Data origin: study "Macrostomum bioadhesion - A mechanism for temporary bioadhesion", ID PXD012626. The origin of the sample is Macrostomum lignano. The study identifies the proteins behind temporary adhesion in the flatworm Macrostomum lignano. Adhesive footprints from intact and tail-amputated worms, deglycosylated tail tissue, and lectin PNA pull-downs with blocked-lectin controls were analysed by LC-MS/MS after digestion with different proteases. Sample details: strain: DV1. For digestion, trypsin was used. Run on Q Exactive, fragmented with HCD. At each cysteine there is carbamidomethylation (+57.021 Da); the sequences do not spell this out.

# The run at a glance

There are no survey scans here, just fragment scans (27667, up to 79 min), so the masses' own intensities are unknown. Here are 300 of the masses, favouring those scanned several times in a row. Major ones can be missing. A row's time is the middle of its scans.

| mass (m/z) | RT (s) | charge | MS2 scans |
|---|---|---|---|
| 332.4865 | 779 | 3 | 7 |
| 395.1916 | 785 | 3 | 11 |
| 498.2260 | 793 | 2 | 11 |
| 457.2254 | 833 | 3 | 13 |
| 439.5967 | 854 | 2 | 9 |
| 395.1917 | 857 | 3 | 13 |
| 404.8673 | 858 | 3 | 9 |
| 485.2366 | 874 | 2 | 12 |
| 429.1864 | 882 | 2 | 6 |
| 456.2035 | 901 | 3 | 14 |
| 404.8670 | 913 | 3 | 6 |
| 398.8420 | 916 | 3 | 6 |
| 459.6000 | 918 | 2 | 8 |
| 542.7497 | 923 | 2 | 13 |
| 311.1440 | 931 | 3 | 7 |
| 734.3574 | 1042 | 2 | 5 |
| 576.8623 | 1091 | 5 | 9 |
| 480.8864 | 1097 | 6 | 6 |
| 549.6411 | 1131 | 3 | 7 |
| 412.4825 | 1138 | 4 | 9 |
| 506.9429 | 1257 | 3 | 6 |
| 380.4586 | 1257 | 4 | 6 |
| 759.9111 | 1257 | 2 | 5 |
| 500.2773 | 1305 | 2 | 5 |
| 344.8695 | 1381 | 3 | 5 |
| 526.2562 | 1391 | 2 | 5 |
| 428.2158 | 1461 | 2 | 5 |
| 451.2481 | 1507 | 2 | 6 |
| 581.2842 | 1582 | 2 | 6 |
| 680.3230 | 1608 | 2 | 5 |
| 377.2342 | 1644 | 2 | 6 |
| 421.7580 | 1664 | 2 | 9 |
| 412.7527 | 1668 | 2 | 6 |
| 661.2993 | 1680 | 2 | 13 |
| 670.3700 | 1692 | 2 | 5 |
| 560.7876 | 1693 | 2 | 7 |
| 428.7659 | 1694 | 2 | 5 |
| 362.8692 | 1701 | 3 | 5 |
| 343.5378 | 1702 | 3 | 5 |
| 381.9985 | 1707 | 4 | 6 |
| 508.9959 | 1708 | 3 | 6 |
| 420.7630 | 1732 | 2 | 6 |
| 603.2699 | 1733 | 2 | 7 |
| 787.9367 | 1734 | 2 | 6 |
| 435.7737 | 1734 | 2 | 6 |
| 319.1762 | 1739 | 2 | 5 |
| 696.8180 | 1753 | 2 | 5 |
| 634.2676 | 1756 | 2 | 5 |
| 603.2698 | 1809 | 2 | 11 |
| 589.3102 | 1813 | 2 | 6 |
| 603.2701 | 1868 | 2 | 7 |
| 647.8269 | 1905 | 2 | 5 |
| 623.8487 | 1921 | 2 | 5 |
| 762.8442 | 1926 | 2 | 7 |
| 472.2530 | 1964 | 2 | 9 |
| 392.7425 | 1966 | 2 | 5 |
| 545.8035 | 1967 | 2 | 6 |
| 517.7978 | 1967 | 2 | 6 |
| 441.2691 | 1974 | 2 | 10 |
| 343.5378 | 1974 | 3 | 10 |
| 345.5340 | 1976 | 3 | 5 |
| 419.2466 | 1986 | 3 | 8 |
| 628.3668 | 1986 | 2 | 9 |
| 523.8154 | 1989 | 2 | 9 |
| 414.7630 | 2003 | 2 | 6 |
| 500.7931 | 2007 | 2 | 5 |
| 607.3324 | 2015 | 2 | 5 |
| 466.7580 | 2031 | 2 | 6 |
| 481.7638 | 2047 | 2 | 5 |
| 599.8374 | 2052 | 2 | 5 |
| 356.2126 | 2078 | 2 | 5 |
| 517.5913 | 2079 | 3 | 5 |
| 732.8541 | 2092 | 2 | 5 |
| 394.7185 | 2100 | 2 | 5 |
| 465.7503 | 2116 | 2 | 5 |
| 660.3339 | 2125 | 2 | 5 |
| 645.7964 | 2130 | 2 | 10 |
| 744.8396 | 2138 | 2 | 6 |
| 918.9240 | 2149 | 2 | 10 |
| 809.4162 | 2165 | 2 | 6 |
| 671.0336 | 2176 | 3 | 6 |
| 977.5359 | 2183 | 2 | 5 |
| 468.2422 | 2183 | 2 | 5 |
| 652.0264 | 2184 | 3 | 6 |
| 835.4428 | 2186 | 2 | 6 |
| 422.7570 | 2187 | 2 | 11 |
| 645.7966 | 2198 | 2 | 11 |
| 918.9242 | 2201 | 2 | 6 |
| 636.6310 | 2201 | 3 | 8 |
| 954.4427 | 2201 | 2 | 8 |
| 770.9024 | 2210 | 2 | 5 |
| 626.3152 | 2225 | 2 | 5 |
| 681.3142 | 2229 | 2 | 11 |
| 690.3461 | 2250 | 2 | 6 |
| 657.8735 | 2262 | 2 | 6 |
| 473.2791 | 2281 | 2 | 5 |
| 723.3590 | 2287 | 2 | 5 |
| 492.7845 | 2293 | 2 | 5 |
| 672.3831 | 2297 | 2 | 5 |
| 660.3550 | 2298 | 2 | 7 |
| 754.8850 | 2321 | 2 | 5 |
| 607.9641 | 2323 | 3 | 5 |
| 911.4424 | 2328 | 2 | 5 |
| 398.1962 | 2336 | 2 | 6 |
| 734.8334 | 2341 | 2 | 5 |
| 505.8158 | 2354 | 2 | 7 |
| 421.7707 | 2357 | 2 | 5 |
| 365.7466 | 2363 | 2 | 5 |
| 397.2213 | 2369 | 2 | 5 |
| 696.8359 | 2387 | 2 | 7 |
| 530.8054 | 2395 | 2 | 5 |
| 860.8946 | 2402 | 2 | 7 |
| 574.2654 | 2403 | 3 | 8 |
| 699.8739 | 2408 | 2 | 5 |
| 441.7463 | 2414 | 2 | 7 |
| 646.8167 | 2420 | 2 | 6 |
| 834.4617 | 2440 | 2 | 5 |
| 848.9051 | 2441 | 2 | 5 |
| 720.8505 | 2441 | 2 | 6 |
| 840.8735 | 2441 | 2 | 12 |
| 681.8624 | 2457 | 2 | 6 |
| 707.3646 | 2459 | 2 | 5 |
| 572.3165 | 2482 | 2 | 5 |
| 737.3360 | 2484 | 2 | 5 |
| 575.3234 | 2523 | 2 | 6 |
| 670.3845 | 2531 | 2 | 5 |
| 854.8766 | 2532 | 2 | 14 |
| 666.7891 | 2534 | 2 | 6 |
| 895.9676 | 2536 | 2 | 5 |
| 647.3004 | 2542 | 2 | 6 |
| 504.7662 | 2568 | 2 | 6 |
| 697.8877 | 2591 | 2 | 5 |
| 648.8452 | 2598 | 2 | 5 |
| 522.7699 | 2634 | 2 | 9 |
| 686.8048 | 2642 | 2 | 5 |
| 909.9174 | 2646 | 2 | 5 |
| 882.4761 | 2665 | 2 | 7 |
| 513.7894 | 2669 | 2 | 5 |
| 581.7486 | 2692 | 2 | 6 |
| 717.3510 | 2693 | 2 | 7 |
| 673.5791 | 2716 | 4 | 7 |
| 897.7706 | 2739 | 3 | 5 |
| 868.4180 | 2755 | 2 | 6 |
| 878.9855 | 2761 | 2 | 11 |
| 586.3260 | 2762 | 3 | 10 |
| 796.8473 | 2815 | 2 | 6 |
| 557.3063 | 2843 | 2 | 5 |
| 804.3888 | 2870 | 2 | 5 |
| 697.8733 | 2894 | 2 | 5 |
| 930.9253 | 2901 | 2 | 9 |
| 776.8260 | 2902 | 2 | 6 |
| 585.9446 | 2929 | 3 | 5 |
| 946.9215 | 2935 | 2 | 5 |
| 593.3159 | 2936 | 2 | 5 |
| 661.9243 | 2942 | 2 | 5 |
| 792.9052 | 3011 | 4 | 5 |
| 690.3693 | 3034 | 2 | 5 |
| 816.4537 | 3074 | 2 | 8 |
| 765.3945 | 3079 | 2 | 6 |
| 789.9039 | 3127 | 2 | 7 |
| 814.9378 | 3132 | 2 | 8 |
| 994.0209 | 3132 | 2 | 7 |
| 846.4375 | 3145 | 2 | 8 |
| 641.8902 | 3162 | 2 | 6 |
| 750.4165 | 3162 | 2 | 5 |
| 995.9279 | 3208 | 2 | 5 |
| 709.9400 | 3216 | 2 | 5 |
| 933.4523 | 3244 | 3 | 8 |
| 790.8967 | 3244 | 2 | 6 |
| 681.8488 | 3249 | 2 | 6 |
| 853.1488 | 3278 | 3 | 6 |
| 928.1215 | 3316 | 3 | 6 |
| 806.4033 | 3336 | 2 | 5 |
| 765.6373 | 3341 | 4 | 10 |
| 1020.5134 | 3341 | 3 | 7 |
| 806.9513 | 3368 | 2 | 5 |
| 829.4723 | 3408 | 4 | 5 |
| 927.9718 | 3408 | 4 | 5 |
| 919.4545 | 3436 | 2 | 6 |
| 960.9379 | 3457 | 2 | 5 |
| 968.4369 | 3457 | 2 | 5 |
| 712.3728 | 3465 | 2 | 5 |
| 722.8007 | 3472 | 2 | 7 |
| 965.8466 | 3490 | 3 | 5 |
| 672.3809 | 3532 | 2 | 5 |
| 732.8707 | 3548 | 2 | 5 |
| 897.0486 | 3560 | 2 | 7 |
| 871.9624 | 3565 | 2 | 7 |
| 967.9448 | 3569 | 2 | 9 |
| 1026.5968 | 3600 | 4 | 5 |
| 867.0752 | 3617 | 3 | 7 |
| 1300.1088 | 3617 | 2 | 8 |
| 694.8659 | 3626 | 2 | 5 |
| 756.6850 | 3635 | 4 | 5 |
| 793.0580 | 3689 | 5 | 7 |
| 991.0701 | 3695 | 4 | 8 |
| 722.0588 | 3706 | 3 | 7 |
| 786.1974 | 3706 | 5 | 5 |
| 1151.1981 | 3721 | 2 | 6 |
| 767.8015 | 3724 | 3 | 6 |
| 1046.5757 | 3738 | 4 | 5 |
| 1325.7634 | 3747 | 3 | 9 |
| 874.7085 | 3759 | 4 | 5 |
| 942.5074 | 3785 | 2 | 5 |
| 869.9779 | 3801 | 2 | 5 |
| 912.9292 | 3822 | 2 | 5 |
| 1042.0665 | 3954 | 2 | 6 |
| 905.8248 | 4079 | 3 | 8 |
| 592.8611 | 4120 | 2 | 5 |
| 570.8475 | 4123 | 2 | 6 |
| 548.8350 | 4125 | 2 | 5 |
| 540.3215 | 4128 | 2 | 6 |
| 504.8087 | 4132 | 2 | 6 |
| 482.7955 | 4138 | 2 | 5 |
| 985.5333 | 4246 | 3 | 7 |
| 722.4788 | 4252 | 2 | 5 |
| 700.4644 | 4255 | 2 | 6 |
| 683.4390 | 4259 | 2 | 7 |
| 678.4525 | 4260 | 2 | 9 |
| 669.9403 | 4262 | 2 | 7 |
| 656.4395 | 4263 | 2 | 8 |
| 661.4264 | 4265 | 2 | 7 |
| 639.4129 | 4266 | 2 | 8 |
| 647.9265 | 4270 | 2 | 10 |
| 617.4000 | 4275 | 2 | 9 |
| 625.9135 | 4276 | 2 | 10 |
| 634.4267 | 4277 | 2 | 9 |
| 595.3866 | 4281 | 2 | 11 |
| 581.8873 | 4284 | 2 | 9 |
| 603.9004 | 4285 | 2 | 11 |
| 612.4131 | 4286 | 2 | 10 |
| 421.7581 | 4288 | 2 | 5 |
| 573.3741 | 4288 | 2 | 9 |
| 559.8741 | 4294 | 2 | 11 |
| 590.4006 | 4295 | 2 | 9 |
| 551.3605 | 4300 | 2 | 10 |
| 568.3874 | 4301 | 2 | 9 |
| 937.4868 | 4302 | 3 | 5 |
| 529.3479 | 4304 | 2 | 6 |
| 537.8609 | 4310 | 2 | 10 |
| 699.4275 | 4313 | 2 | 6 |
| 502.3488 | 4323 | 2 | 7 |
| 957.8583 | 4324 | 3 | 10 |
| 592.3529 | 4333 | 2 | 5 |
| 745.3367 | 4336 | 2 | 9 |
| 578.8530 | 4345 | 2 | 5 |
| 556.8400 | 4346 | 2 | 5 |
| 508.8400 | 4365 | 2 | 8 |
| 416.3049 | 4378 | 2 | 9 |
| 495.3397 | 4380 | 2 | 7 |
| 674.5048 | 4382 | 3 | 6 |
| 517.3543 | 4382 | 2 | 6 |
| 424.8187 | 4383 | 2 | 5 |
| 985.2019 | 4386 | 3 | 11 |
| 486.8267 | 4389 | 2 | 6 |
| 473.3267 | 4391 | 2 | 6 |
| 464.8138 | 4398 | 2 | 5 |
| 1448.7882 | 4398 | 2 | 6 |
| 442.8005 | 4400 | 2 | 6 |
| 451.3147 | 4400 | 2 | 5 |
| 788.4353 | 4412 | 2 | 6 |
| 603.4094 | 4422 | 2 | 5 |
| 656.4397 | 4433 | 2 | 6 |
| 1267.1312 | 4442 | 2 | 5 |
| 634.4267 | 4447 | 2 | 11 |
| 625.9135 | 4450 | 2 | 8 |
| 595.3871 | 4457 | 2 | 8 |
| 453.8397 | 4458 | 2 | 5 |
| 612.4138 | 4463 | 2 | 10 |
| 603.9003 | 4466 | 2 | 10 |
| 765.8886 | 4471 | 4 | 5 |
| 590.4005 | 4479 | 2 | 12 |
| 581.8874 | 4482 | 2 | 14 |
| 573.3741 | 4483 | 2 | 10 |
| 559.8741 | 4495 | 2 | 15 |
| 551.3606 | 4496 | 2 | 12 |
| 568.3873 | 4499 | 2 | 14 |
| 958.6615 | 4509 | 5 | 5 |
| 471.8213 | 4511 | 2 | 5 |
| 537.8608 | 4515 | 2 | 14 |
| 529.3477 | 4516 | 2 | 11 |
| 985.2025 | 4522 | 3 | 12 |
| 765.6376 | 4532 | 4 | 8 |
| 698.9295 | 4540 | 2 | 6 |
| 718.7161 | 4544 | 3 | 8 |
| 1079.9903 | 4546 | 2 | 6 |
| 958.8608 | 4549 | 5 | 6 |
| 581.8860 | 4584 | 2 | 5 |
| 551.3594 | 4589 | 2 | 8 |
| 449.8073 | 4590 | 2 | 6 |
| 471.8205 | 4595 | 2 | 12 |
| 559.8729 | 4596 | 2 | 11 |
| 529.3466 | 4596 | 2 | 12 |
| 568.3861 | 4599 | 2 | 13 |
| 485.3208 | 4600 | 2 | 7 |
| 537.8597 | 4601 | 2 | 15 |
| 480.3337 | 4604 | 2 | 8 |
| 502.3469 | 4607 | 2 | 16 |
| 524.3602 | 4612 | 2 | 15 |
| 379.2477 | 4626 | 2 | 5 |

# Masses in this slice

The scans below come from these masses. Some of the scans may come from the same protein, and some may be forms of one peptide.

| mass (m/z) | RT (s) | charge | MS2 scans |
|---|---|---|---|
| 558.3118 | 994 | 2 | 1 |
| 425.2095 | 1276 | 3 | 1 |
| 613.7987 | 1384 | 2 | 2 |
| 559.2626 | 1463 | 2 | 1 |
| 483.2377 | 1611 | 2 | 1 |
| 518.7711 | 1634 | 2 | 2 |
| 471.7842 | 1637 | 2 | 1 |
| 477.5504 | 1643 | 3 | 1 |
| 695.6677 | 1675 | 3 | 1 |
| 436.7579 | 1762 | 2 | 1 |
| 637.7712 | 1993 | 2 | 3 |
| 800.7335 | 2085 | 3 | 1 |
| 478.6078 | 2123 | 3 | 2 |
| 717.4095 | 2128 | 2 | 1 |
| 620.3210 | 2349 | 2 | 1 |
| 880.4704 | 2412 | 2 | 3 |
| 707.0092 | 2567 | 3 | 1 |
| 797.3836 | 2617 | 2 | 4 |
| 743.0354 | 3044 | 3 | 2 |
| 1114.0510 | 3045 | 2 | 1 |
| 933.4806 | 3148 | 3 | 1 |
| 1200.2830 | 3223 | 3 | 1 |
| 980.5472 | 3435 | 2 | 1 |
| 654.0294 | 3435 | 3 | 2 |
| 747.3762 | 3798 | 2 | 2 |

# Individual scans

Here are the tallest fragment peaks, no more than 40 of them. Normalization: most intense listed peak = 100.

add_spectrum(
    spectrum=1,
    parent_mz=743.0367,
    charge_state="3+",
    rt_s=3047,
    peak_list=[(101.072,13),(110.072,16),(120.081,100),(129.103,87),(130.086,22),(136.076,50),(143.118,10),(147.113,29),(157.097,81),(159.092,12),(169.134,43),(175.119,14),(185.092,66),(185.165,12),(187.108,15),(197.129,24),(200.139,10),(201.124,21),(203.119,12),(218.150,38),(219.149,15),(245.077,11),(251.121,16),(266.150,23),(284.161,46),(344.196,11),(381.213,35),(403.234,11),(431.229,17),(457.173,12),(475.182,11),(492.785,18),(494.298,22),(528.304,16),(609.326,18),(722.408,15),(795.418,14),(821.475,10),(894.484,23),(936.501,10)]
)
What each peak is: 101.072 Imm-Q, 120.081 Imm-F, 129.103 y1-H2O, 130.086 y1-NH3, 136.076 Imm-Y, 147.113 y1, 157.097 a2, 169.134 internal-PV-CO, 185.092 b2, 197.129 internal-PV, 200.139 y2-H2O, 201.124 y2-NH3, 218.150 y2, 266.150 b3-H2O, 284.161 b3, 344.196 internal-PVF, 381.213 y3, 403.234 a4, 431.229 b4, 494.298 y4, 609.326 y5, 722.408 y6, 821.475 y7, 936.501 y8
Candidate peptides:
  SPVFMGSKDDVQDVIDLYAK (99%)
From: Fructose-1,6-bisphosphatase isozyme 2 (A0A1I8HX50)

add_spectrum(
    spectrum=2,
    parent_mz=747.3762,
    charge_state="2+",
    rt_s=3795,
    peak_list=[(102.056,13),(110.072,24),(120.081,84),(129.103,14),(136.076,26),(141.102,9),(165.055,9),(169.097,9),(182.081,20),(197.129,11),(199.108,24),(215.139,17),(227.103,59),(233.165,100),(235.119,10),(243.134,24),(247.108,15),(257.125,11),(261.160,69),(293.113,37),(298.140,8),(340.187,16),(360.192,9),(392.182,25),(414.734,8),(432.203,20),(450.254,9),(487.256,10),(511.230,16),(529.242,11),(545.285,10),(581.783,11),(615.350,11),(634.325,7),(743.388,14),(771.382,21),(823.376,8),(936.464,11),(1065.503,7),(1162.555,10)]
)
What each peak is: 102.056 Imm-E, 110.072 Imm-H, 120.081 Imm-F, 141.102 internal-AP-CO, 169.097 internal-AP, 199.108 internal-PE-CO, 215.139 internal-EI-CO, 227.103 internal-PE, 233.165 a2, 235.119 internal-HP, 243.134 internal-EI, 261.160 b2, 298.140 internal-APE, 340.187 internal-PEI, 392.182 y3, 432.203 internal-FFH, 487.256 internal-PEIF, 511.230 y4-H2O, 529.242 y4, 545.285 internal-IFFH, 581.783 y9 2+, 634.325 internal-PEIFF, 771.382 internal-PEIFFH, 823.376 y6, 936.464 y7, 1065.503 y8, 1162.555 y9
Candidate peptides:
  FLAPEIFFHPEF (99%)
From: Actin-related protein 3 (BOX15_Mlig000789g1, A0A267DCZ1)

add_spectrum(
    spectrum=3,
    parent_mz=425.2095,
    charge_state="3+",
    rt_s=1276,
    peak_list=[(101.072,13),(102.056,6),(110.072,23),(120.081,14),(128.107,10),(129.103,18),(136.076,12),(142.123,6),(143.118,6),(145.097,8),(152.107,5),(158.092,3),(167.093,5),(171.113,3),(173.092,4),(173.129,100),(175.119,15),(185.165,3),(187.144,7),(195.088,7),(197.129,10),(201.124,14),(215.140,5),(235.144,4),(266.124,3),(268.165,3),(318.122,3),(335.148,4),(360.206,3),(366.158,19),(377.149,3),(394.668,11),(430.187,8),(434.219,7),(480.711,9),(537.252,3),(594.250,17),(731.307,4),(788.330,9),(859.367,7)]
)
What each peak is: 110.072 Imm-H, 145.097 internal-TA-CO, 158.092 y1-NH3, 167.093 internal-GH-CO, 173.092 internal-TA, 173.129 a2, 175.119 y1, 187.144 internal-LT-CO, 195.088 internal-GH, 197.129 internal-LT-H2O, 201.124 b2, 215.140 internal-LT, 266.124 internal-AGH, 318.122 y2-NH3, 335.148 y2, 366.158 y5 2+, 394.668 y6 2+, 430.187 y7 2+, 434.219 y3, 480.711 y8 2+, 537.252 y9 2+, 594.250 y4, 731.307 y5, 788.330 y6, 859.367 y7
Candidate peptides:
  TVLTAGHCVCR (99%)
From: Peptidase S1 domain-containing protein (A0A1I8GDB5)

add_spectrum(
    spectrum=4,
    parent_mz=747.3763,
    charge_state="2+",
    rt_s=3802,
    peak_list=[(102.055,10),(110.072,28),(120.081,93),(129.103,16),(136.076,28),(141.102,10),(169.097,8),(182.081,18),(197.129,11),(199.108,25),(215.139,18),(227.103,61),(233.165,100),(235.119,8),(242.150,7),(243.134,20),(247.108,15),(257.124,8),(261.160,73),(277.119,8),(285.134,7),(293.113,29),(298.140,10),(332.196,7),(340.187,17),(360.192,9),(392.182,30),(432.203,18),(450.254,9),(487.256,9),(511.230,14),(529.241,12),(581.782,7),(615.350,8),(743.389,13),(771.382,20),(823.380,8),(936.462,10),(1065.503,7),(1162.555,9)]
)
The same precursor as scan 2 and at about the same time. The peaks in common include scan 2's b2, y3, y4, y6, y7, y8, y9 and y9 2+.
What each peak is: 102.055 Imm-E, 110.072 Imm-H, 120.081 Imm-F, 141.102 internal-AP-CO, 169.097 internal-AP, 199.108 internal-PE-CO, 215.139 internal-EI-CO, 227.103 internal-PE, 233.165 a2, 235.119 internal-HP, 243.134 internal-EI, 261.160 b2, 277.119 y2-H2O, 285.134 internal-FH, 298.140 internal-APE, 332.196 b3, 340.187 internal-PEI, 392.182 y3, 432.203 internal-FFH, 487.256 internal-PEIF, 511.230 y4-H2O, 529.241 y4, 581.782 y9 2+, 771.382 internal-PEIFFH, 823.380 y6, 936.462 y7, 1065.503 y8, 1162.555 y9
Candidate peptides:
  FLAPEIFFHPEF (99%)
From: Actin-related protein 3 (BOX15_Mlig000789g1, A0A267DCZ1)

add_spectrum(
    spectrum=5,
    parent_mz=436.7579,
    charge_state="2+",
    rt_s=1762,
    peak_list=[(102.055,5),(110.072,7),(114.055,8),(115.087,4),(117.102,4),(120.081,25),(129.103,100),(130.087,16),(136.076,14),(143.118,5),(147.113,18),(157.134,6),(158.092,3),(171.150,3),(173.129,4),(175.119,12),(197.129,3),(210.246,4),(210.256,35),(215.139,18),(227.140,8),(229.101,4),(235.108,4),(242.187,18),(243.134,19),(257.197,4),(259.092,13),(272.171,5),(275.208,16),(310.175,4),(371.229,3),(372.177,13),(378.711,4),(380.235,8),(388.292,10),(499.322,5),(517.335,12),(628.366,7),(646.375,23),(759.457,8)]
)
What each peak is: 102.055 Imm-E, 114.055 b1, 129.103 y1-H2O, 130.087 y1-NH3, 147.113 y1, 227.140 b2, 257.197 y2-H2O, 275.208 y2, 371.229 y6-H2O 2+, 372.177 internal-LEE, 380.235 y6 2+, 388.292 y3, 499.322 y4-H2O, 517.335 y4, 628.366 y5-H2O, 646.375 y5, 759.457 y6
Candidate peptides:
  (+42.01)-ALEELKK (99%)
From: Transaldolase (A0A1I8HFP3)

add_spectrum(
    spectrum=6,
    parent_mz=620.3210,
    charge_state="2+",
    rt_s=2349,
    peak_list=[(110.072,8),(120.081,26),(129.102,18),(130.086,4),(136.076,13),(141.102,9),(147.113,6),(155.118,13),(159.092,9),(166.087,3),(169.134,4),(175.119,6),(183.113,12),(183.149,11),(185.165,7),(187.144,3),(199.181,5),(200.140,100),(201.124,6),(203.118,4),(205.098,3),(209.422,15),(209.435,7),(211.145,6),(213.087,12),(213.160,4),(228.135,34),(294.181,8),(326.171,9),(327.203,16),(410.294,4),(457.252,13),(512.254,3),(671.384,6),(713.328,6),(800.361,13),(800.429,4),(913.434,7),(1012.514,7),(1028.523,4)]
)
What each peak is: 120.081 Imm-F, 129.102 y1-H2O, 130.086 y1-NH3, 147.113 y1, 183.113 internal-LS-H2O, 185.165 internal-IV-CO, 200.140 a2, 201.124 internal-LS, 213.160 internal-IV, 228.135 b2, 294.181 y2, 327.203 b3, 512.254 y4, 713.328 y7, 800.361 y8, 1012.514 y10
Candidate peptides:
  NIVLSGGSSMFK (99%)
From: Actin-related protein 3 (BOX15_Mlig000789g1, A0A267DCZ1)

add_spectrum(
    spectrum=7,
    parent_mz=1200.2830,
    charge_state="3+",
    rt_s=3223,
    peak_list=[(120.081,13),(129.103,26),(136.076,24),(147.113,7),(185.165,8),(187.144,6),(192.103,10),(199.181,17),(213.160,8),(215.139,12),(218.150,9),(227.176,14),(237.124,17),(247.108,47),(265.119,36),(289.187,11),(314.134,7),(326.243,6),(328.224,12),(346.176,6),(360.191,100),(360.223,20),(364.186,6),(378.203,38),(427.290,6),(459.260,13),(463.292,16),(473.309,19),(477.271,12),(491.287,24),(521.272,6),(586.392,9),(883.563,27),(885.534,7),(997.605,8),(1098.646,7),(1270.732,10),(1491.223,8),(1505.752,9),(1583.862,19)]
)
What each peak is: 120.081 Imm-F, 129.103 y1-H2O, 136.076 Imm-Y, 147.113 y1, 185.165 internal-IV-CO, 187.144 internal-TI-CO, 199.181 internal-II-CO, 213.160 internal-IV, 215.139 internal-TI, 218.150 y2, 227.176 internal-II, 237.124 a2, 247.108 b2-H2O, 265.119 b2, 289.187 y3, 314.134 internal-PTD, 326.243 internal-IIV, 328.224 internal-TII, 360.191 b3-H2O, 360.223 y4, 378.203 b3, 427.290 internal-TIIV, 463.292 a4, 473.309 y5, 491.287 b4, 521.272 internal-KTYQ, 586.392 y6, 883.563 y9, 997.605 y10, 1098.646 y11, 1270.732 y13, 1583.862 y16
Candidate peptides:
  YTIIVADTGDFDAIKTYQPTDATTNPSLILAAAK (90%)
From: Transaldolase (A0A1I8HFP3)

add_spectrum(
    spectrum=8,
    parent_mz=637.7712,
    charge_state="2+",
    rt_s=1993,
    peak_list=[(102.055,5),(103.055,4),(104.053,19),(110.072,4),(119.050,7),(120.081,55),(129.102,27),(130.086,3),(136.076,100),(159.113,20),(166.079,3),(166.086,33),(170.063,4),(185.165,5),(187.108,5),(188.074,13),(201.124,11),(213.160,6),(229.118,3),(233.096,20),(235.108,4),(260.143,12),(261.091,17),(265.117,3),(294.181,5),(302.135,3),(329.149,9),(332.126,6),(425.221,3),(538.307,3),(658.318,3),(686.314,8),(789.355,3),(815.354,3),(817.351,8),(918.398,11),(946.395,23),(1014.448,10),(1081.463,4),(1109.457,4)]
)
What each peak is: 102.055 Imm-E, 104.053 Imm-M, 120.081 Imm-F, 136.076 Imm-Y, 166.086 y1, 233.096 a2, 261.091 b2, 329.149 y2, 332.126 b3, 789.355 a7, 817.351 b7, 918.398 a8, 946.395 b8, 1014.448 y8, 1081.463 a9, 1109.457 b9
Candidate peptides:
  MEAAREEEYF (98%)
From: ATP synthase F1 subunit epsilon (BOX15_Mlig021519g1, A0A267GME3)

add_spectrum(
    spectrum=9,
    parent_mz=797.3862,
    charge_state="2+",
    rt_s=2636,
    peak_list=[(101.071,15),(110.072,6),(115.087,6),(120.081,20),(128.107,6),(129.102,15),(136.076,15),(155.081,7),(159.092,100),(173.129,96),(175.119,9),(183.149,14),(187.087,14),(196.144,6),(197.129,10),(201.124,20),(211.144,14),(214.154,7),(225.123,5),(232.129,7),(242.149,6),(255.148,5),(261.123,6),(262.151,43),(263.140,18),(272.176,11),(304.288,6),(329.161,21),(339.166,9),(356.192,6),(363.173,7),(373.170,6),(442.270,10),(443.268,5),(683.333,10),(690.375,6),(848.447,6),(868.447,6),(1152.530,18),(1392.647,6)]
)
What each peak is: 115.087 a2, 159.092 Imm-W, 175.119 y1, 262.151 y2, 329.161 b3, 690.375 y6, 848.447 y8, 1152.530 y11
Candidate peptides:
  AAWLGSCSASILDSR (85%)
From: Peptidase S1 domain-containing protein (A0A1I8GDB5)

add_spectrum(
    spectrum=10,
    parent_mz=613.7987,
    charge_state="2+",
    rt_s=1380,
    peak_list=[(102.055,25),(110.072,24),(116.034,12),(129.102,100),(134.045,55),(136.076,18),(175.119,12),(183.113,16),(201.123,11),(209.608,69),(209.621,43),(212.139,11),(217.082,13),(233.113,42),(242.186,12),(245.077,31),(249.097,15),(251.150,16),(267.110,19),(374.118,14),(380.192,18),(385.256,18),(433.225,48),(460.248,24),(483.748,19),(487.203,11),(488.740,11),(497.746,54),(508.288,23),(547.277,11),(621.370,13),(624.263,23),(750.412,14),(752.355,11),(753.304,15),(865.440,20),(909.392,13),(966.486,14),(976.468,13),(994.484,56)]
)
What each peak is: 102.055 Imm-E, 110.072 Imm-H, 116.034 y1-H2O, 134.045 y1, 217.082 internal-ED-CO, 233.113 y2, 242.186 b2, 245.077 internal-ED, 249.097 internal-EH-H2O, 251.150 internal-HL, 267.110 internal-EH, 374.118 internal-EDE, 380.192 internal-EHL, 433.225 b7 2+, 487.203 internal-LEDE, 488.740 b8-H2O 2+, 497.746 b8 2+, 508.288 b4, 547.277 b9 2+, 621.370 b5, 750.412 b6, 865.440 b7, 966.486 a8, 976.468 b8-H2O, 994.484 b8
Candidate peptides:
  LKEHLEDEVD (99%)
From: ATP synthase F1 subunit epsilon (BOX15_Mlig021519g1, A0A267GME3)

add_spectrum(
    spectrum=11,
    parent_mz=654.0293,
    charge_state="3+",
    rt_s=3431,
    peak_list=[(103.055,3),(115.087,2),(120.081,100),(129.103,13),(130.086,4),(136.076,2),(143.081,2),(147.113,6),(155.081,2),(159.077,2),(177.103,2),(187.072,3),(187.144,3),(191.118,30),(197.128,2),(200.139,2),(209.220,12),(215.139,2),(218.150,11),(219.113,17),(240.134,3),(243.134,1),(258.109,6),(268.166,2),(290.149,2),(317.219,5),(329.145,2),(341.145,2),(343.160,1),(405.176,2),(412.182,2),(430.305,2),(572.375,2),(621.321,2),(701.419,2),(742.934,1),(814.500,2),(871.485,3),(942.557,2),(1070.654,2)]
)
What each peak is: 115.087 internal-AA-CO, 120.081 Imm-F, 129.103 y1-H2O, 130.086 y1-NH3, 143.081 internal-AA, 147.113 y1, 159.077 internal-AD-CO, 187.072 internal-AD, 187.144 internal-TL-CO, 191.118 a2, 197.128 internal-TL-H2O, 200.139 y2-H2O, 215.139 internal-TL, 218.150 y2, 219.113 b2, 243.134 internal-LE, 258.109 internal-AAD, 290.149 b3, 317.219 y3, 329.145 internal-AADA, 405.176 b4, 430.305 y4, 572.375 y6, 621.321 b12-H2O 2+, 701.419 y7, 742.934 y14 2+, 814.500 y8, 871.485 y17 2+, 942.557 y9, 1070.654 y10
Candidate peptides:
  FAADAATLEKQIEAALVAK (99%)
From: Transaldolase (A0A1I8HFP3)

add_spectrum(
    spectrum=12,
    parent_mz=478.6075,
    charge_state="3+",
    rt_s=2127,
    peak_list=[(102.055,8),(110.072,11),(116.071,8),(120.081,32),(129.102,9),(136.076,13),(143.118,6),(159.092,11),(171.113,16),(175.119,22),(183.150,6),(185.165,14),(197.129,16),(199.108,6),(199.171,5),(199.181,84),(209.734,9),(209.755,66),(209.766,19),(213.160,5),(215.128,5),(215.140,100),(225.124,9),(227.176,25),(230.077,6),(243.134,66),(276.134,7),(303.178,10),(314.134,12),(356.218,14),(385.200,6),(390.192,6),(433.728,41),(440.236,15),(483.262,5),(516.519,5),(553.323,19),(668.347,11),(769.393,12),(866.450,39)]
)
What each peak is: 102.055 Imm-E, 110.072 Imm-H, 171.113 internal-PT-CO, 175.119 y1, 185.165 internal-IV-CO, 197.129 internal-VP, 199.108 internal-PT, 199.181 a2, 213.160 internal-IV, 215.140 internal-LE-CO, 225.124 internal-LE-H2O, 227.176 b2, 243.134 internal-LE, 303.178 y2, 314.134 internal-PTD, 356.218 b3, 385.200 y6 2+, 433.728 y7 2+, 440.236 y3, 483.262 y8 2+, 553.323 y4, 668.347 y5, 769.393 y6, 866.450 y7
Candidate peptides:
  ILEIVPTDIHQR (99%)
From: Fructose-1,6-bisphosphatase isozyme 2 (A0A1I8HX50)

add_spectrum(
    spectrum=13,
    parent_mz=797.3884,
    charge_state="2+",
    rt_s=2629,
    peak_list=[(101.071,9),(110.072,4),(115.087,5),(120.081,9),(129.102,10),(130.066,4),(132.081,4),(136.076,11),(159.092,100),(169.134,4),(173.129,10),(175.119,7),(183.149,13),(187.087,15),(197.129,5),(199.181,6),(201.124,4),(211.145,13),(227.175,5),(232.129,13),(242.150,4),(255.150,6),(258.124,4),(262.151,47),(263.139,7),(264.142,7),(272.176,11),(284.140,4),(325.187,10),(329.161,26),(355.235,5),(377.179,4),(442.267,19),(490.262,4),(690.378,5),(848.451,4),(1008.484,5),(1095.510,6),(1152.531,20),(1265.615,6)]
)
Same precursor as scan 9 and at about the same time. Recurring here: scan 9's b3, y1, y2, y6, y8 and y11.
What each peak is: 115.087 a2, 159.092 Imm-W, 173.129 internal-SI-CO, 175.119 y1, 199.181 internal-IL-CO, 201.124 internal-SI, 227.175 internal-IL, 258.124 internal-AW, 262.151 y2, 329.161 b3, 377.179 y3, 490.262 y4, 690.378 y6, 848.451 y8, 1008.484 y9, 1095.510 y10, 1152.531 y11, 1265.615 y12
Candidate peptides:
  AAWLGSCSASILDSR (99%)
From: Peptidase S1 domain-containing protein (A0A1I8GDB5)

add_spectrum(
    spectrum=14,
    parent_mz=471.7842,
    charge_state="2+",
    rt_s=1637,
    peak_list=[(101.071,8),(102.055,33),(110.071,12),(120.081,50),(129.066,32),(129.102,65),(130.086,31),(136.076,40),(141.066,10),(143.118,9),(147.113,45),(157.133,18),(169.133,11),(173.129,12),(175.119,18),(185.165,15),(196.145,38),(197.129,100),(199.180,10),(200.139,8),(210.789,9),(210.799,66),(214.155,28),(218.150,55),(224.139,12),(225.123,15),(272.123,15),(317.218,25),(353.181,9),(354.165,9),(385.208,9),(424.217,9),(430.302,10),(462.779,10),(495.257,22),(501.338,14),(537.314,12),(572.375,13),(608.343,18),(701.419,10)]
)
Relative to scan 11, this peptide measures about 1017.51 Da lighter. The peaks in common include scan 11's y1, y2, y3, y4, y6 and y7.
What each peak is: 101.071 a1, 102.055 Imm-E, 129.102 y1-H2O, 130.086 y1-NH3, 147.113 y1, 200.139 y2-H2O, 214.155 a2, 218.150 y2, 224.139 b2-H2O, 225.123 b2-NH3, 272.123 internal-EAA, 317.218 y3, 353.181 b3-H2O, 354.165 b3-NH3, 385.208 internal-IEAA, 424.217 b4-H2O, 430.302 y4, 462.779 p-H2O 2+, 495.257 b5-H2O, 501.338 y5, 572.375 y6, 608.343 b6-H2O, 701.419 y7
Candidate peptides:
  QIEAALVAK (99%)
From: Transaldolase (A0A1I8HFP3)

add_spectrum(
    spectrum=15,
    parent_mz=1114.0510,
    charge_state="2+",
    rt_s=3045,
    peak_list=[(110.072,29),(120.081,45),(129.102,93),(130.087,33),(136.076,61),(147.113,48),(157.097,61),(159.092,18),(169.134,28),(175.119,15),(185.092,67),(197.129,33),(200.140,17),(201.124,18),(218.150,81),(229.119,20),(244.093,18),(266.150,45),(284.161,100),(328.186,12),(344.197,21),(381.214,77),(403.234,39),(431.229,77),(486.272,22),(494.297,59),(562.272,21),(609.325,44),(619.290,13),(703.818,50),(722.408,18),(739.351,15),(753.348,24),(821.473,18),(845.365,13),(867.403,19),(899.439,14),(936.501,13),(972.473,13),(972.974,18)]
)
Same neutral mass as scan 1, in a different charge state and at about the same time. The peaks in common include scan 1's y1, y2, y3, y4, y5, y6, y7 and y8.
What each peak is: 120.081 Imm-F, 129.102 y1-H2O, 130.087 y1-NH3, 136.076 Imm-Y, 147.113 y1, 157.097 a2, 169.134 internal-PV-CO, 185.092 b2, 197.129 internal-PV, 200.140 y2-H2O, 201.124 y2-NH3, 218.150 y2, 229.119 internal-ID, 244.093 internal-QD, 266.150 b3-H2O, 284.161 b3, 328.186 internal-DVI, 344.197 internal-PVF, 381.214 y3, 403.234 a4, 431.229 b4, 494.297 y4, 562.272 b5, 609.325 y5, 619.290 b6, 703.818 b13 2+, 722.408 y6, 753.348 b14 2+, 821.473 y7, 867.403 b16 2+, 936.501 y8, 972.473 y17 2+, 972.974 y17 2+ M+1
Candidate peptides:
  SPVFMGSKDDVQDVIDLYAK (98%)
From: Fructose-1,6-bisphosphatase isozyme 2 (A0A1I8HX50)

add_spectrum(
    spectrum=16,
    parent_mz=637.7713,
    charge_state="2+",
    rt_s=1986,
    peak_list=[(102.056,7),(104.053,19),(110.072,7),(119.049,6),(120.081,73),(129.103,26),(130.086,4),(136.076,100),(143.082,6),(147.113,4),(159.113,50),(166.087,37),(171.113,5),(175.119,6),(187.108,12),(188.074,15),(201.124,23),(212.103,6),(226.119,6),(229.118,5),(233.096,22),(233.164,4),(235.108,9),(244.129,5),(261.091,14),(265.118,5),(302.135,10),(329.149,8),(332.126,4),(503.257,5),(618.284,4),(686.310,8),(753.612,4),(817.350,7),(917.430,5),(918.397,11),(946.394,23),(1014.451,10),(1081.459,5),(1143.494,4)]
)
The same precursor as scan 8 and at about the same time. Shared peaks include scan 8's b2, b3, b7, b8, y1, y2 and y8.
What each peak is: 102.056 Imm-E, 104.053 Imm-M, 120.081 Imm-F, 136.076 Imm-Y, 143.082 internal-AA, 166.087 y1, 233.096 a2, 261.091 b2, 329.149 y2, 332.126 b3, 817.350 b7, 918.397 a8, 946.394 b8, 1014.451 y8, 1143.494 y9
Candidate peptides:
  MEAAREEEYF (99%)
From: ATP synthase F1 subunit epsilon (BOX15_Mlig021519g1, A0A267GME3)

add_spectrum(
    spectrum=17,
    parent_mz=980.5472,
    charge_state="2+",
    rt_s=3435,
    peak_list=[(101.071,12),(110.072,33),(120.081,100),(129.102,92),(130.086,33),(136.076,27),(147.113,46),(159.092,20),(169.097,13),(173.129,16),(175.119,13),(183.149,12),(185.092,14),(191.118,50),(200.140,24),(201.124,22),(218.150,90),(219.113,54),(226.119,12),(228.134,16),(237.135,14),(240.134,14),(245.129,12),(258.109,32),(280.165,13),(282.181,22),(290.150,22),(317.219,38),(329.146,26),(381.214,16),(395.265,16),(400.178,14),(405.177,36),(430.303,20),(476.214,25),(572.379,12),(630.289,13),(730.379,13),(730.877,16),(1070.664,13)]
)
Same neutral mass as scan 11, in a different charge state and at about the same time. Recurring here: that scan's b3, b4, y1, y2, y3, y4, y6 and y10.
What each peak is: 101.071 Imm-Q, 120.081 Imm-F, 129.102 y1-H2O, 130.086 y1-NH3, 147.113 y1, 191.118 a2, 200.140 y2-H2O, 201.124 y2-NH3, 218.150 y2, 219.113 b2, 258.109 internal-AAD, 290.150 b3, 317.219 y3, 329.146 internal-AADA, 405.177 b4, 430.303 y4, 476.214 b5, 572.379 y6, 630.289 b7-H2O, 730.379 b14 2+, 730.877 b14 2+ M+1, 1070.664 y10
Candidate peptides:
  FAADAATLEKQIEAALVAK (90%)
From: Transaldolase (A0A1I8HFP3)

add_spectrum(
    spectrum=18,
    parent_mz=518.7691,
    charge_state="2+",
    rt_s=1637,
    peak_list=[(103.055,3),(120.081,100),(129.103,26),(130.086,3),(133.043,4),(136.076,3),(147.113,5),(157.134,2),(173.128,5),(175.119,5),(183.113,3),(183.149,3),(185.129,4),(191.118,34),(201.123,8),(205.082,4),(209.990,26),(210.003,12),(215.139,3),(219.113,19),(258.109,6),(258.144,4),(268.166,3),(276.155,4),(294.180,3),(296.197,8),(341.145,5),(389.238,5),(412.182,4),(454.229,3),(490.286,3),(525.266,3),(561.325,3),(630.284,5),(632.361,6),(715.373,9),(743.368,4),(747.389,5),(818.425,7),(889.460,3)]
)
What each peak is: 120.081 Imm-F, 129.103 y1-H2O, 130.086 y1-NH3, 147.113 y1, 191.118 a2, 215.139 internal-TL, 219.113 b2, 258.109 internal-AAD, 258.144 y2-H2O, 276.155 y2, 389.238 y3, 490.286 y4, 561.325 y5, 630.284 b7-H2O, 632.361 y6, 743.368 b8-H2O, 747.389 y7, 818.425 y8, 889.460 y9
Candidate peptides:
  FAADAATLEK (99%)
From: Transaldolase (A0A1I8HFP3)

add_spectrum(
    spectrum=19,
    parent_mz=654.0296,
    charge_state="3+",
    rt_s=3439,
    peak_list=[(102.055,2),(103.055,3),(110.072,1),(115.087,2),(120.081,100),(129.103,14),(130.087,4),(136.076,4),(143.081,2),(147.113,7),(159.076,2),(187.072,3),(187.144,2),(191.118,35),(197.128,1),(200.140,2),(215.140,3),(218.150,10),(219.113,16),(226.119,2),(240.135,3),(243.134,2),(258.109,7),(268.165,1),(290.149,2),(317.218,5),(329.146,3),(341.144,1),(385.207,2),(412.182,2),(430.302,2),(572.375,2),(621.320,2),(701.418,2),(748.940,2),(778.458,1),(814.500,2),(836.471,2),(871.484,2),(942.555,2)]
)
Same precursor as scan 11 and at about the same time. Shared peaks include that scan's y2, y3, y4, y6, y7, y8, y9 and y17 2+.
What each peak is: 102.055 Imm-E, 115.087 internal-AA-CO, 120.081 Imm-F, 129.103 y1-H2O, 130.087 y1-NH3, 143.081 internal-AA, 147.113 y1, 159.076 internal-AD-CO, 187.072 internal-AD, 187.144 internal-TL-CO, 191.118 a2, 197.128 internal-TL-H2O, 200.140 y2-H2O, 215.140 internal-TL, 218.150 y2, 219.113 b2, 243.134 internal-LE, 258.109 internal-AAD, 290.149 b3, 317.218 y3, 329.146 internal-AADA, 385.207 internal-IEAA, 430.302 y4, 572.375 y6, 621.320 b12-H2O 2+, 701.418 y7, 778.458 y15 2+, 814.500 y8, 871.484 y17 2+, 942.555 y9
Candidate peptides:
  FAADAATLEKQIEAALVAK (99%)
From: Transaldolase (A0A1I8HFP3)

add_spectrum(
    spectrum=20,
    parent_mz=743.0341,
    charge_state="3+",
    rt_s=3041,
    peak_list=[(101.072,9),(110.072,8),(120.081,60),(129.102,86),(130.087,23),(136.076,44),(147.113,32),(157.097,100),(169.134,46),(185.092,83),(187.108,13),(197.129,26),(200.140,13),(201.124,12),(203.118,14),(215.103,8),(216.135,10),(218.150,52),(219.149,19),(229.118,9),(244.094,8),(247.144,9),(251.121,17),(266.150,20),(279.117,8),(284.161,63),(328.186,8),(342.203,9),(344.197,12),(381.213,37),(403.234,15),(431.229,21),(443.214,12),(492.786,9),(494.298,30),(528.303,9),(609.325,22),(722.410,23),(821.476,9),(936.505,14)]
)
Same neutral mass as scan 15, at another charge and at about the same time. Shared peaks include scan 15's y1, y2, y3, y4, y5, y6, y7 and y8.
What each peak is: 101.072 Imm-Q, 120.081 Imm-F, 129.102 y1-H2O, 130.087 y1-NH3, 136.076 Imm-Y, 147.113 y1, 157.097 a2, 169.134 internal-PV-CO, 185.092 b2, 187.108 internal-DV-CO, 197.129 internal-PV, 200.140 y2-H2O, 201.124 y2-NH3, 215.103 internal-DV, 216.135 internal-SK, 218.150 y2, 219.149 internal-VF-CO, 229.118 internal-ID, 244.094 internal-QD, 247.144 internal-VF, 251.121 internal-FM-CO, 266.150 b3-H2O, 279.117 internal-FM, 284.161 b3, 328.186 internal-DVI, 342.203 internal-IDL, 344.197 internal-PVF, 381.213 y3, 403.234 a4, 431.229 b4, 443.214 internal-DVID, 494.298 y4, 609.325 y5, 722.410 y6, 821.476 y7, 936.505 y8
Candidate peptides:
  SPVFMGSKDDVQDVIDLYAK (99%)
From: Fructose-1,6-bisphosphatase isozyme 2 (A0A1I8HX50)

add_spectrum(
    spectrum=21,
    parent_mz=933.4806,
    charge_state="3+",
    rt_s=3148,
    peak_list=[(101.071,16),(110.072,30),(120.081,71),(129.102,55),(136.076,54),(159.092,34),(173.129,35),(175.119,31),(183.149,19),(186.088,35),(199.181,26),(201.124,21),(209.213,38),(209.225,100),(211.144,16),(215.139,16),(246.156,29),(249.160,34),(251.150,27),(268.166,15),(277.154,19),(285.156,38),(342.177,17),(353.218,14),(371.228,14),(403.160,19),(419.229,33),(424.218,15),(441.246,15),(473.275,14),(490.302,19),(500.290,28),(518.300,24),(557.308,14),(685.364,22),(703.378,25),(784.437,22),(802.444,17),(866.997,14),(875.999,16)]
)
What each peak is: 101.071 Imm-Q, 120.081 Imm-F, 129.102 y1-H2O, 136.076 Imm-Y, 215.139 a2
Candidate peptides:
  ELISNTNQTTFYLSIMVKDSGNPPK with an M+1 precursor (40%)
  VGGGLGQRAGLTSM(+15.99)AAEATDAALSHQRR with an M+1 precursor (15%)
The fragments do not clearly separate these candidates.
From: Reverse transcriptase domain-containing protein (A0A1I8GJT8), if the peptide is right

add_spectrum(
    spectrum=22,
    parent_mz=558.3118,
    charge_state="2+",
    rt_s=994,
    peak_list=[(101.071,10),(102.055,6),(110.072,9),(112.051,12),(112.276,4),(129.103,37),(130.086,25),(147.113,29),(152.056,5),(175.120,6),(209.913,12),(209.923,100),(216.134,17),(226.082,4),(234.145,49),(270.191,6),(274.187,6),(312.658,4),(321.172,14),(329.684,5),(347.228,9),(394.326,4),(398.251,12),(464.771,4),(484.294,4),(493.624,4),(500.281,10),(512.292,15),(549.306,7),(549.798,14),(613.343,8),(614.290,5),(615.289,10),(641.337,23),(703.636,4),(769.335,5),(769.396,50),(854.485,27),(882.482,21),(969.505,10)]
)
What each peak is: 101.071 Imm-Q, 102.055 Imm-E, 129.103 y1-H2O, 130.086 y1-NH3, 147.113 y1, 216.134 y2-H2O, 234.145 y2, 270.191 b2, 312.658 b5-NH3 2+, 321.172 b5 2+, 347.228 y3, 398.251 b3, 512.292 b4, 549.306 p-H2O 2+, 549.798 p-NH3 2+, 613.343 a5, 641.337 b5, 769.396 b6, 854.485 a7, 882.482 b7, 969.505 b8
Candidate peptides:
  RLQNEQLSK (99%)
From: ATP synthase F1 subunit epsilon (BOX15_Mlig021519g1, A0A267GME3)

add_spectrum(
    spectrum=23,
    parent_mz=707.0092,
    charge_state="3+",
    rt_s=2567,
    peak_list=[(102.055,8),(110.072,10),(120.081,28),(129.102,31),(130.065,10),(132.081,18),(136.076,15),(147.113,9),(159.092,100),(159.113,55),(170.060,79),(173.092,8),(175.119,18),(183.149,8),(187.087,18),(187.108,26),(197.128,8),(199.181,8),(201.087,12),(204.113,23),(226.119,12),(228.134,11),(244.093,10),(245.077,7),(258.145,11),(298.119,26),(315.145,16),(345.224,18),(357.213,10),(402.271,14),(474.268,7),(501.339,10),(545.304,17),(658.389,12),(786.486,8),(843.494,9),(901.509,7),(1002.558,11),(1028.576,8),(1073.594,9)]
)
What each peak is: 102.055 Imm-E, 159.092 Imm-W, 175.119 y1, 298.119 b2-NH3, 315.145 b2, 345.224 y3, 357.213 internal-DKL, 474.268 y4, 545.304 y5, 658.389 y6, 786.486 y7, 901.509 y8, 1002.558 y9, 1073.594 y10
Candidate peptides:
  WQLNEDEMATDKLAEGIR (99%)
From: Transaldolase (A0A1I8HFP3)

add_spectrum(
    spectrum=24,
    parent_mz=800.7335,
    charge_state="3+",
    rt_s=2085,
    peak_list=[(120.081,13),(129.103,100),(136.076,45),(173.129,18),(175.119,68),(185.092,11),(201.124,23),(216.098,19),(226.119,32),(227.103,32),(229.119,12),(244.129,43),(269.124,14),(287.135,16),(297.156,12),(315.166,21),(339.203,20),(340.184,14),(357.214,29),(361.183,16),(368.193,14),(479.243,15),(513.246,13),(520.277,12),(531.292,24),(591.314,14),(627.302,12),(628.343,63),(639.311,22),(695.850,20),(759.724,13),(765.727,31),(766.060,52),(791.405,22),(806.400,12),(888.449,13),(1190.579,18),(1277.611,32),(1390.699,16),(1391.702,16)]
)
What each peak is: nothing assigned
Candidate peptides: not identified

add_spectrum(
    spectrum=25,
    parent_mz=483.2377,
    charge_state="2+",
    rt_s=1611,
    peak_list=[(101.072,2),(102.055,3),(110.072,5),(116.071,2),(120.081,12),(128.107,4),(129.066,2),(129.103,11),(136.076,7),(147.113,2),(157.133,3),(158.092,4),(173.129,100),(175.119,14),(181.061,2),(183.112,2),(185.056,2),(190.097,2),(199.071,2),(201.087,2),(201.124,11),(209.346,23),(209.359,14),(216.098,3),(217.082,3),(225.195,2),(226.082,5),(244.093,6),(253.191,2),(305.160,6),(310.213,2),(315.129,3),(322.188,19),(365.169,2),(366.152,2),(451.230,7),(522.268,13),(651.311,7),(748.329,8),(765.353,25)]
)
What each peak is: 102.055 Imm-E, 120.081 Imm-F, 158.092 y1-NH3, 173.129 a2, 175.119 y1, 183.112 b2-H2O, 201.087 internal-EA, 201.124 b2, 216.098 internal-NE-CO, 226.082 internal-NE-H2O, 244.093 internal-NE, 305.160 y2-NH3, 315.129 internal-NEA, 322.188 y2, 451.230 y3, 522.268 y4, 651.311 y5, 748.329 y6-NH3, 765.353 y6
Candidate peptides:
  SLNEAEFR (99%)
From: Transaldolase (A0A1I8HFP3)

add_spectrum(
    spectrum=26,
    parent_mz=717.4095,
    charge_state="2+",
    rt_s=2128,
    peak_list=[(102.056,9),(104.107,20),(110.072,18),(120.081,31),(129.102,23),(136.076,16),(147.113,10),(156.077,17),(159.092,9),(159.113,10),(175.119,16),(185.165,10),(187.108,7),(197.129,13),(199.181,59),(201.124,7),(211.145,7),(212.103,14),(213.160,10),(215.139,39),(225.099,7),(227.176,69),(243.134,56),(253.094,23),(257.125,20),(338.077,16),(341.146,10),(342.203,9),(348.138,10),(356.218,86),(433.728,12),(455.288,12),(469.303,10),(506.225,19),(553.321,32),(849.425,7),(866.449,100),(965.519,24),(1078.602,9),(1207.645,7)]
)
The same neutral mass as scan 12, in a different charge state and at about the same time. Recurring here: scan 12's b2, b3, y1, y4, y7 and y7 2+.
What each peak is: 102.056 Imm-E, 110.072 Imm-H, 175.119 y1, 185.165 internal-IV-CO, 197.129 internal-VP, 199.181 a2, 213.160 internal-IV, 215.139 internal-LE-CO, 227.176 b2, 243.134 internal-LE, 342.203 internal-EIV, 356.218 b3, 433.728 y7 2+, 455.288 internal-LEIV, 469.303 b4, 553.321 y4, 849.425 y7-NH3, 866.449 y7, 965.519 y8, 1078.602 y9, 1207.645 y10
Candidate peptides:
  ILEIVPTDIHQR (99%)
From: Fructose-1,6-bisphosphatase isozyme 2 (A0A1I8HX50)

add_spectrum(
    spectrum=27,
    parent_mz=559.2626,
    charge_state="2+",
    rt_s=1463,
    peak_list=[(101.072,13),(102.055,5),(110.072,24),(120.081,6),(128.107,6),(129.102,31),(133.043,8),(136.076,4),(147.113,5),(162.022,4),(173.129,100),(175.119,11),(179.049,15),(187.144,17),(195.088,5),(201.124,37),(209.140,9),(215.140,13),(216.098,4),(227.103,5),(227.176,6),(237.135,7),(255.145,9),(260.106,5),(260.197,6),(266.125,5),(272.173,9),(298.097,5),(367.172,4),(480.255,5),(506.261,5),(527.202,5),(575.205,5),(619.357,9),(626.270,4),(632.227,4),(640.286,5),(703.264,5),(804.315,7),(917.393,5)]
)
Relative to scan 3, the neutral mass is about 156.10 Da lighter. Shared peaks include scan 3's b2. Shifted by that mass: scan 3's y2 to 179.049 (y1 here), y5 to 575.205 (y4 here), y6 to 632.227 (y5 here), y7 to 703.264 (y6 here).
What each peak is: 110.072 Imm-H, 133.043 Imm-C(cam), 173.129 a2, 179.049 y1, 187.144 internal-LT-CO, 195.088 internal-GH, 201.124 b2, 215.140 internal-LT, 260.106 y2-H2O, 266.125 internal-AGH, 298.097 internal-HC, 367.172 internal-TAGH, 575.205 y4, 632.227 y5, 703.264 y6, 804.315 y7, 917.393 y8
Candidate peptides:
  TVLTAGHCVC (99%)
From: Peptidase S1 domain-containing protein (A0A1I8GDB5)

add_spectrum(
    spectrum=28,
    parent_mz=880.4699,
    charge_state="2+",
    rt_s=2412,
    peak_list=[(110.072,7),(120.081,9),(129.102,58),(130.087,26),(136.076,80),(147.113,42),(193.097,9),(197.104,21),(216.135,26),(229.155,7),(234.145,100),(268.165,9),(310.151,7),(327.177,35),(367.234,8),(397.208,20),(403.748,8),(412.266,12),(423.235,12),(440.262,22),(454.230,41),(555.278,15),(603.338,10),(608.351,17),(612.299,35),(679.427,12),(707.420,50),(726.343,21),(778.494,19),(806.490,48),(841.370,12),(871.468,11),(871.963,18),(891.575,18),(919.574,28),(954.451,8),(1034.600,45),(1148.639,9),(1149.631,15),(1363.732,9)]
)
What each peak is: 129.102 y1-H2O, 130.087 y1-NH3, 136.076 Imm-Y, 147.113 y1, 216.135 y2-H2O, 234.145 y2, 268.165 internal-PAV, 310.151 b3-NH3, 327.177 b3, 367.234 internal-PAVV, 397.208 y3, 403.748 b8 2+, 412.266 a4, 423.235 b4-NH3, 440.262 b4, 454.230 y4, 555.278 y5, 603.338 b12 2+, 608.351 b6, 612.299 y6, 679.427 a7, 707.420 b7, 726.343 y7, 778.494 a8, 806.490 b8, 841.370 y8, 871.468 p-H2O 2+, 871.963 p-NH3 2+, 891.575 a9, 919.574 b9, 954.451 y9, 1034.600 b10, 1148.639 b11, 1363.732 b14
Candidate peptides:
  (+42.01)-AGRLPAVVIDNGTGYSK (99%)
From: Actin-related protein 3 (BOX15_Mlig000789g1, A0A267DCZ1)

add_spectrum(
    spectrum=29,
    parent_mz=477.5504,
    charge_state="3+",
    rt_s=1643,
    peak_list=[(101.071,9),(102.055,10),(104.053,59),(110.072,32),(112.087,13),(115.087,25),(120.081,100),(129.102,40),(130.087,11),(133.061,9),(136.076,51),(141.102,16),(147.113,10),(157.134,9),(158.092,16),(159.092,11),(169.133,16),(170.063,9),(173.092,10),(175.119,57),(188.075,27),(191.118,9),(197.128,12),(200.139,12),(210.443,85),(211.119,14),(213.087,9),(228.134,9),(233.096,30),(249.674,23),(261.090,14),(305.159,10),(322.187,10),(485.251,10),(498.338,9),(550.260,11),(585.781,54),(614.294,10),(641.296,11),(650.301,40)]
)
Against scan 16, the neutral mass is about 156.10 Da heavier. Shared peaks include that scan's b2. Shifted by that mass: that scan's y1 to 322.187 (y2 here), y2 to 485.251 (y3 here).
What each peak is: 102.055 Imm-E, 104.053 Imm-M, 112.087 Imm-R-NH3, 120.081 Imm-F, 136.076 Imm-Y, 158.092 y1-NH3, 175.119 y1, 233.096 a2, 261.090 b2, 305.159 y2-NH3, 322.187 y2, 485.251 y3, 550.260 y8 2+, 585.781 y9 2+, 614.294 y4, 641.296 y10-H2O 2+, 650.301 y10 2+
Candidate peptides:
  MEAAREEEYFR (99%)
From: ATP synthase F1 subunit epsilon (BOX15_Mlig021519g1, A0A267GME3)

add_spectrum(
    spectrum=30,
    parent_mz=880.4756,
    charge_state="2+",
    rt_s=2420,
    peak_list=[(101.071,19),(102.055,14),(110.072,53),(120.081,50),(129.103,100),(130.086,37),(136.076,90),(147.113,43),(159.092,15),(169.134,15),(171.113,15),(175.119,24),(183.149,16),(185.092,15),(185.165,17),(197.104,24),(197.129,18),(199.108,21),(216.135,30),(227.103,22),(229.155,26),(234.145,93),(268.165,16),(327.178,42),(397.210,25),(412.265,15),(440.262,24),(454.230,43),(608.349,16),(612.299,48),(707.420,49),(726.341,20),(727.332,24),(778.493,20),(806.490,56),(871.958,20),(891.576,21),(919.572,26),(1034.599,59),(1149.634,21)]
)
The same precursor as scan 28 and at about the same time. Shared peaks include that scan's b9, b10, y1, y2, y3, y4, y6 and y7.
What each peak is: 129.103 y1-H2O, 130.086 y1-NH3, 136.076 Imm-Y, 147.113 y1, 171.113 internal-AV, 216.135 y2-H2O, 234.145 y2, 268.165 internal-PAV, 327.178 b3, 397.210 y3, 412.265 a4, 440.262 b4, 454.230 y4, 608.349 b6, 612.299 y6, 707.420 b7, 726.341 y7, 778.493 a8, 806.490 b8, 871.958 p-NH3 2+, 891.576 a9, 919.572 b9, 1034.599 b10
Candidate peptides:
  (+42.01)-AGRLPAVVIDNGTGYSK (90%)
From: Actin-related protein 3 (BOX15_Mlig000789g1, A0A267DCZ1)

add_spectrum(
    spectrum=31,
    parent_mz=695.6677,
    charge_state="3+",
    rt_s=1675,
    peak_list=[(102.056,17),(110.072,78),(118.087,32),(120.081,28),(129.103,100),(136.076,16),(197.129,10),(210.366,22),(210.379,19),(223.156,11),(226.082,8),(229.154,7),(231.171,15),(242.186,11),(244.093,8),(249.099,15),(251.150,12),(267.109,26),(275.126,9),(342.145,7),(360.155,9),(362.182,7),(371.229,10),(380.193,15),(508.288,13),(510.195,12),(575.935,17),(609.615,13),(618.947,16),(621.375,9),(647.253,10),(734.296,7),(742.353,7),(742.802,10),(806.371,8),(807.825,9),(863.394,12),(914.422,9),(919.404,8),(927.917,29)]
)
Relative to scan 10, the neutral mass is about 858.40 Da heavier. Recurring here: that scan's b2, b4 and b5.
What each peak is: 102.056 Imm-E, 110.072 Imm-H, 118.087 y1, 231.171 y2, 242.186 b2, 362.182 internal-EHL-H2O, 371.229 b3, 380.193 internal-EHL, 508.288 b4, 510.195 internal-HENE, 621.375 b5, 806.371 b13 2+, 863.394 b14 2+, 919.404 b15-NH3 2+, 927.917 b15 2+
Candidate peptides:
  LKEHLEDEVDHHENEIV (99%)
From: ATP synthase F1 subunit epsilon (BOX15_Mlig021519g1, A0A267GME3)

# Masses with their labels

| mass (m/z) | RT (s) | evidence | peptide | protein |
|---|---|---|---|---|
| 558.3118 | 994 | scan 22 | RLQNEQLSK | ATP synthase F1 subunit epsilon (A0A267GME3) |
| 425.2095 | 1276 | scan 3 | TVLTAGHCVCR | Peptidase S1 domain-containing protein (A0A1I8GDB5) |
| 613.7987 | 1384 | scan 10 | LKEHLEDEVD | ATP synthase F1 subunit epsilon (A0A267GME3) |
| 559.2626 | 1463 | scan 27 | TVLTAGHCVC | Peptidase S1 domain-containing protein (A0A1I8GDB5) |
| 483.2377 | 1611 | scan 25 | SLNEAEFR | Transaldolase (A0A1I8HFP3) |
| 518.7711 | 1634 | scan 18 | FAADAATLEK | Transaldolase (A0A1I8HFP3) |
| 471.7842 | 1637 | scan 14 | QIEAALVAK | Transaldolase (A0A1I8HFP3) |
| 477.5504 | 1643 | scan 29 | MEAAREEEYFR | ATP synthase F1 subunit epsilon (A0A267GME3) |
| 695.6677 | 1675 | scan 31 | LKEHLEDEVDHHENEIV | ATP synthase F1 subunit epsilon (A0A267GME3) |
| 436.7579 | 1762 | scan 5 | (+42.01)-ALEELKK | Transaldolase (A0A1I8HFP3) |
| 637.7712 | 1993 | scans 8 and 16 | MEAAREEEYF | ATP synthase F1 subunit epsilon (A0A267GME3) |
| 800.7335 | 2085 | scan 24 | unknown | - |
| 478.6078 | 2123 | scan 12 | ILEIVPTDIHQR | Fructose-1,6-bisphosphatase isozyme 2 (A0A1I8HX50) |
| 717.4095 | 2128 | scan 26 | ILEIVPTDIHQR | Fructose-1,6-bisphosphatase isozyme 2 (A0A1I8HX50) |
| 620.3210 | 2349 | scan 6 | NIVLSGGSSMFK | Actin-related protein 3 (A0A267DCZ1) |
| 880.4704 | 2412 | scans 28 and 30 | (+42.01)-AGRLPAVVIDNGTGYSK | Actin-related protein 3 (A0A267DCZ1) |
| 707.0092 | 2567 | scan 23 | WQLNEDEMATDKLAEGIR | Transaldolase (A0A1I8HFP3) |
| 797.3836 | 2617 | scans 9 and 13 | AAWLGSCSASILDSR | Peptidase S1 domain-containing protein (A0A1I8GDB5) |
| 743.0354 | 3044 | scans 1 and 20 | SPVFMGSKDDVQDVIDLYAK | Fructose-1,6-bisphosphatase isozyme 2 (A0A1I8HX50) |
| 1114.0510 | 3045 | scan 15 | SPVFMGSKDDVQDVIDLYAK | Fructose-1,6-bisphosphatase isozyme 2 (A0A1I8HX50) |
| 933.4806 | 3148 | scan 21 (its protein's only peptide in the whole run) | ELISNTNQTTFYLSIMVKDSGNPPK with an M+1 precursor (only a guess) | Reverse transcriptase domain-containing protein (A0A1I8GJT8), if the peptide is right (rests on one peptide) |
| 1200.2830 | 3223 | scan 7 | YTIIVADTGDFDAIKTYQPTDATTNPSLILAAAK | Transaldolase (A0A1I8HFP3) |
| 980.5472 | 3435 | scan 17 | FAADAATLEKQIEAALVAK | Transaldolase (A0A1I8HFP3) |
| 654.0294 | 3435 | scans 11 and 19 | FAADAATLEKQIEAALVAK | Transaldolase (A0A1I8HFP3) |
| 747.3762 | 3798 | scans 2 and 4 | FLAPEIFFHPEF | Actin-related protein 3 (A0A267DCZ1) |

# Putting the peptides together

- Scans 1, 12, 15, 20 and 26: 2 peptides of Fructose-1,6-bisphosphatase isozyme 2 (A0A1I8HX50). These scans cover residues 511-542 of its 544 residues.
- Scans 2, 4, 6, 28 and 30: 3 peptides of Actin-related protein 3 (BOX15_Mlig000789g1, A0A267DCZ1). These scans cover residues 5-21, 280-291 and 322-333 of its 420 residues.
- Scans 3, 9, 13 and 27: 3 peptides of Peptidase S1 domain-containing protein (A0A1I8GDB5). These scans cover residues 36-61 of its 954 residues.
- Scans 5, 7, 11, 14, 17, 18, 19, 23 and 25: 7 peptides of Transaldolase (A0A1I8HFP3). These scans cover residues 2-42, 269-294 and 296-314 of its 317 residues.
- Scans 8, 10, 16, 22, 29 and 31: 5 peptides of ATP synthase F1 subunit epsilon (BOX15_Mlig021519g1, A0A267GME3). These scans cover residues 151-187 of its 215 residues.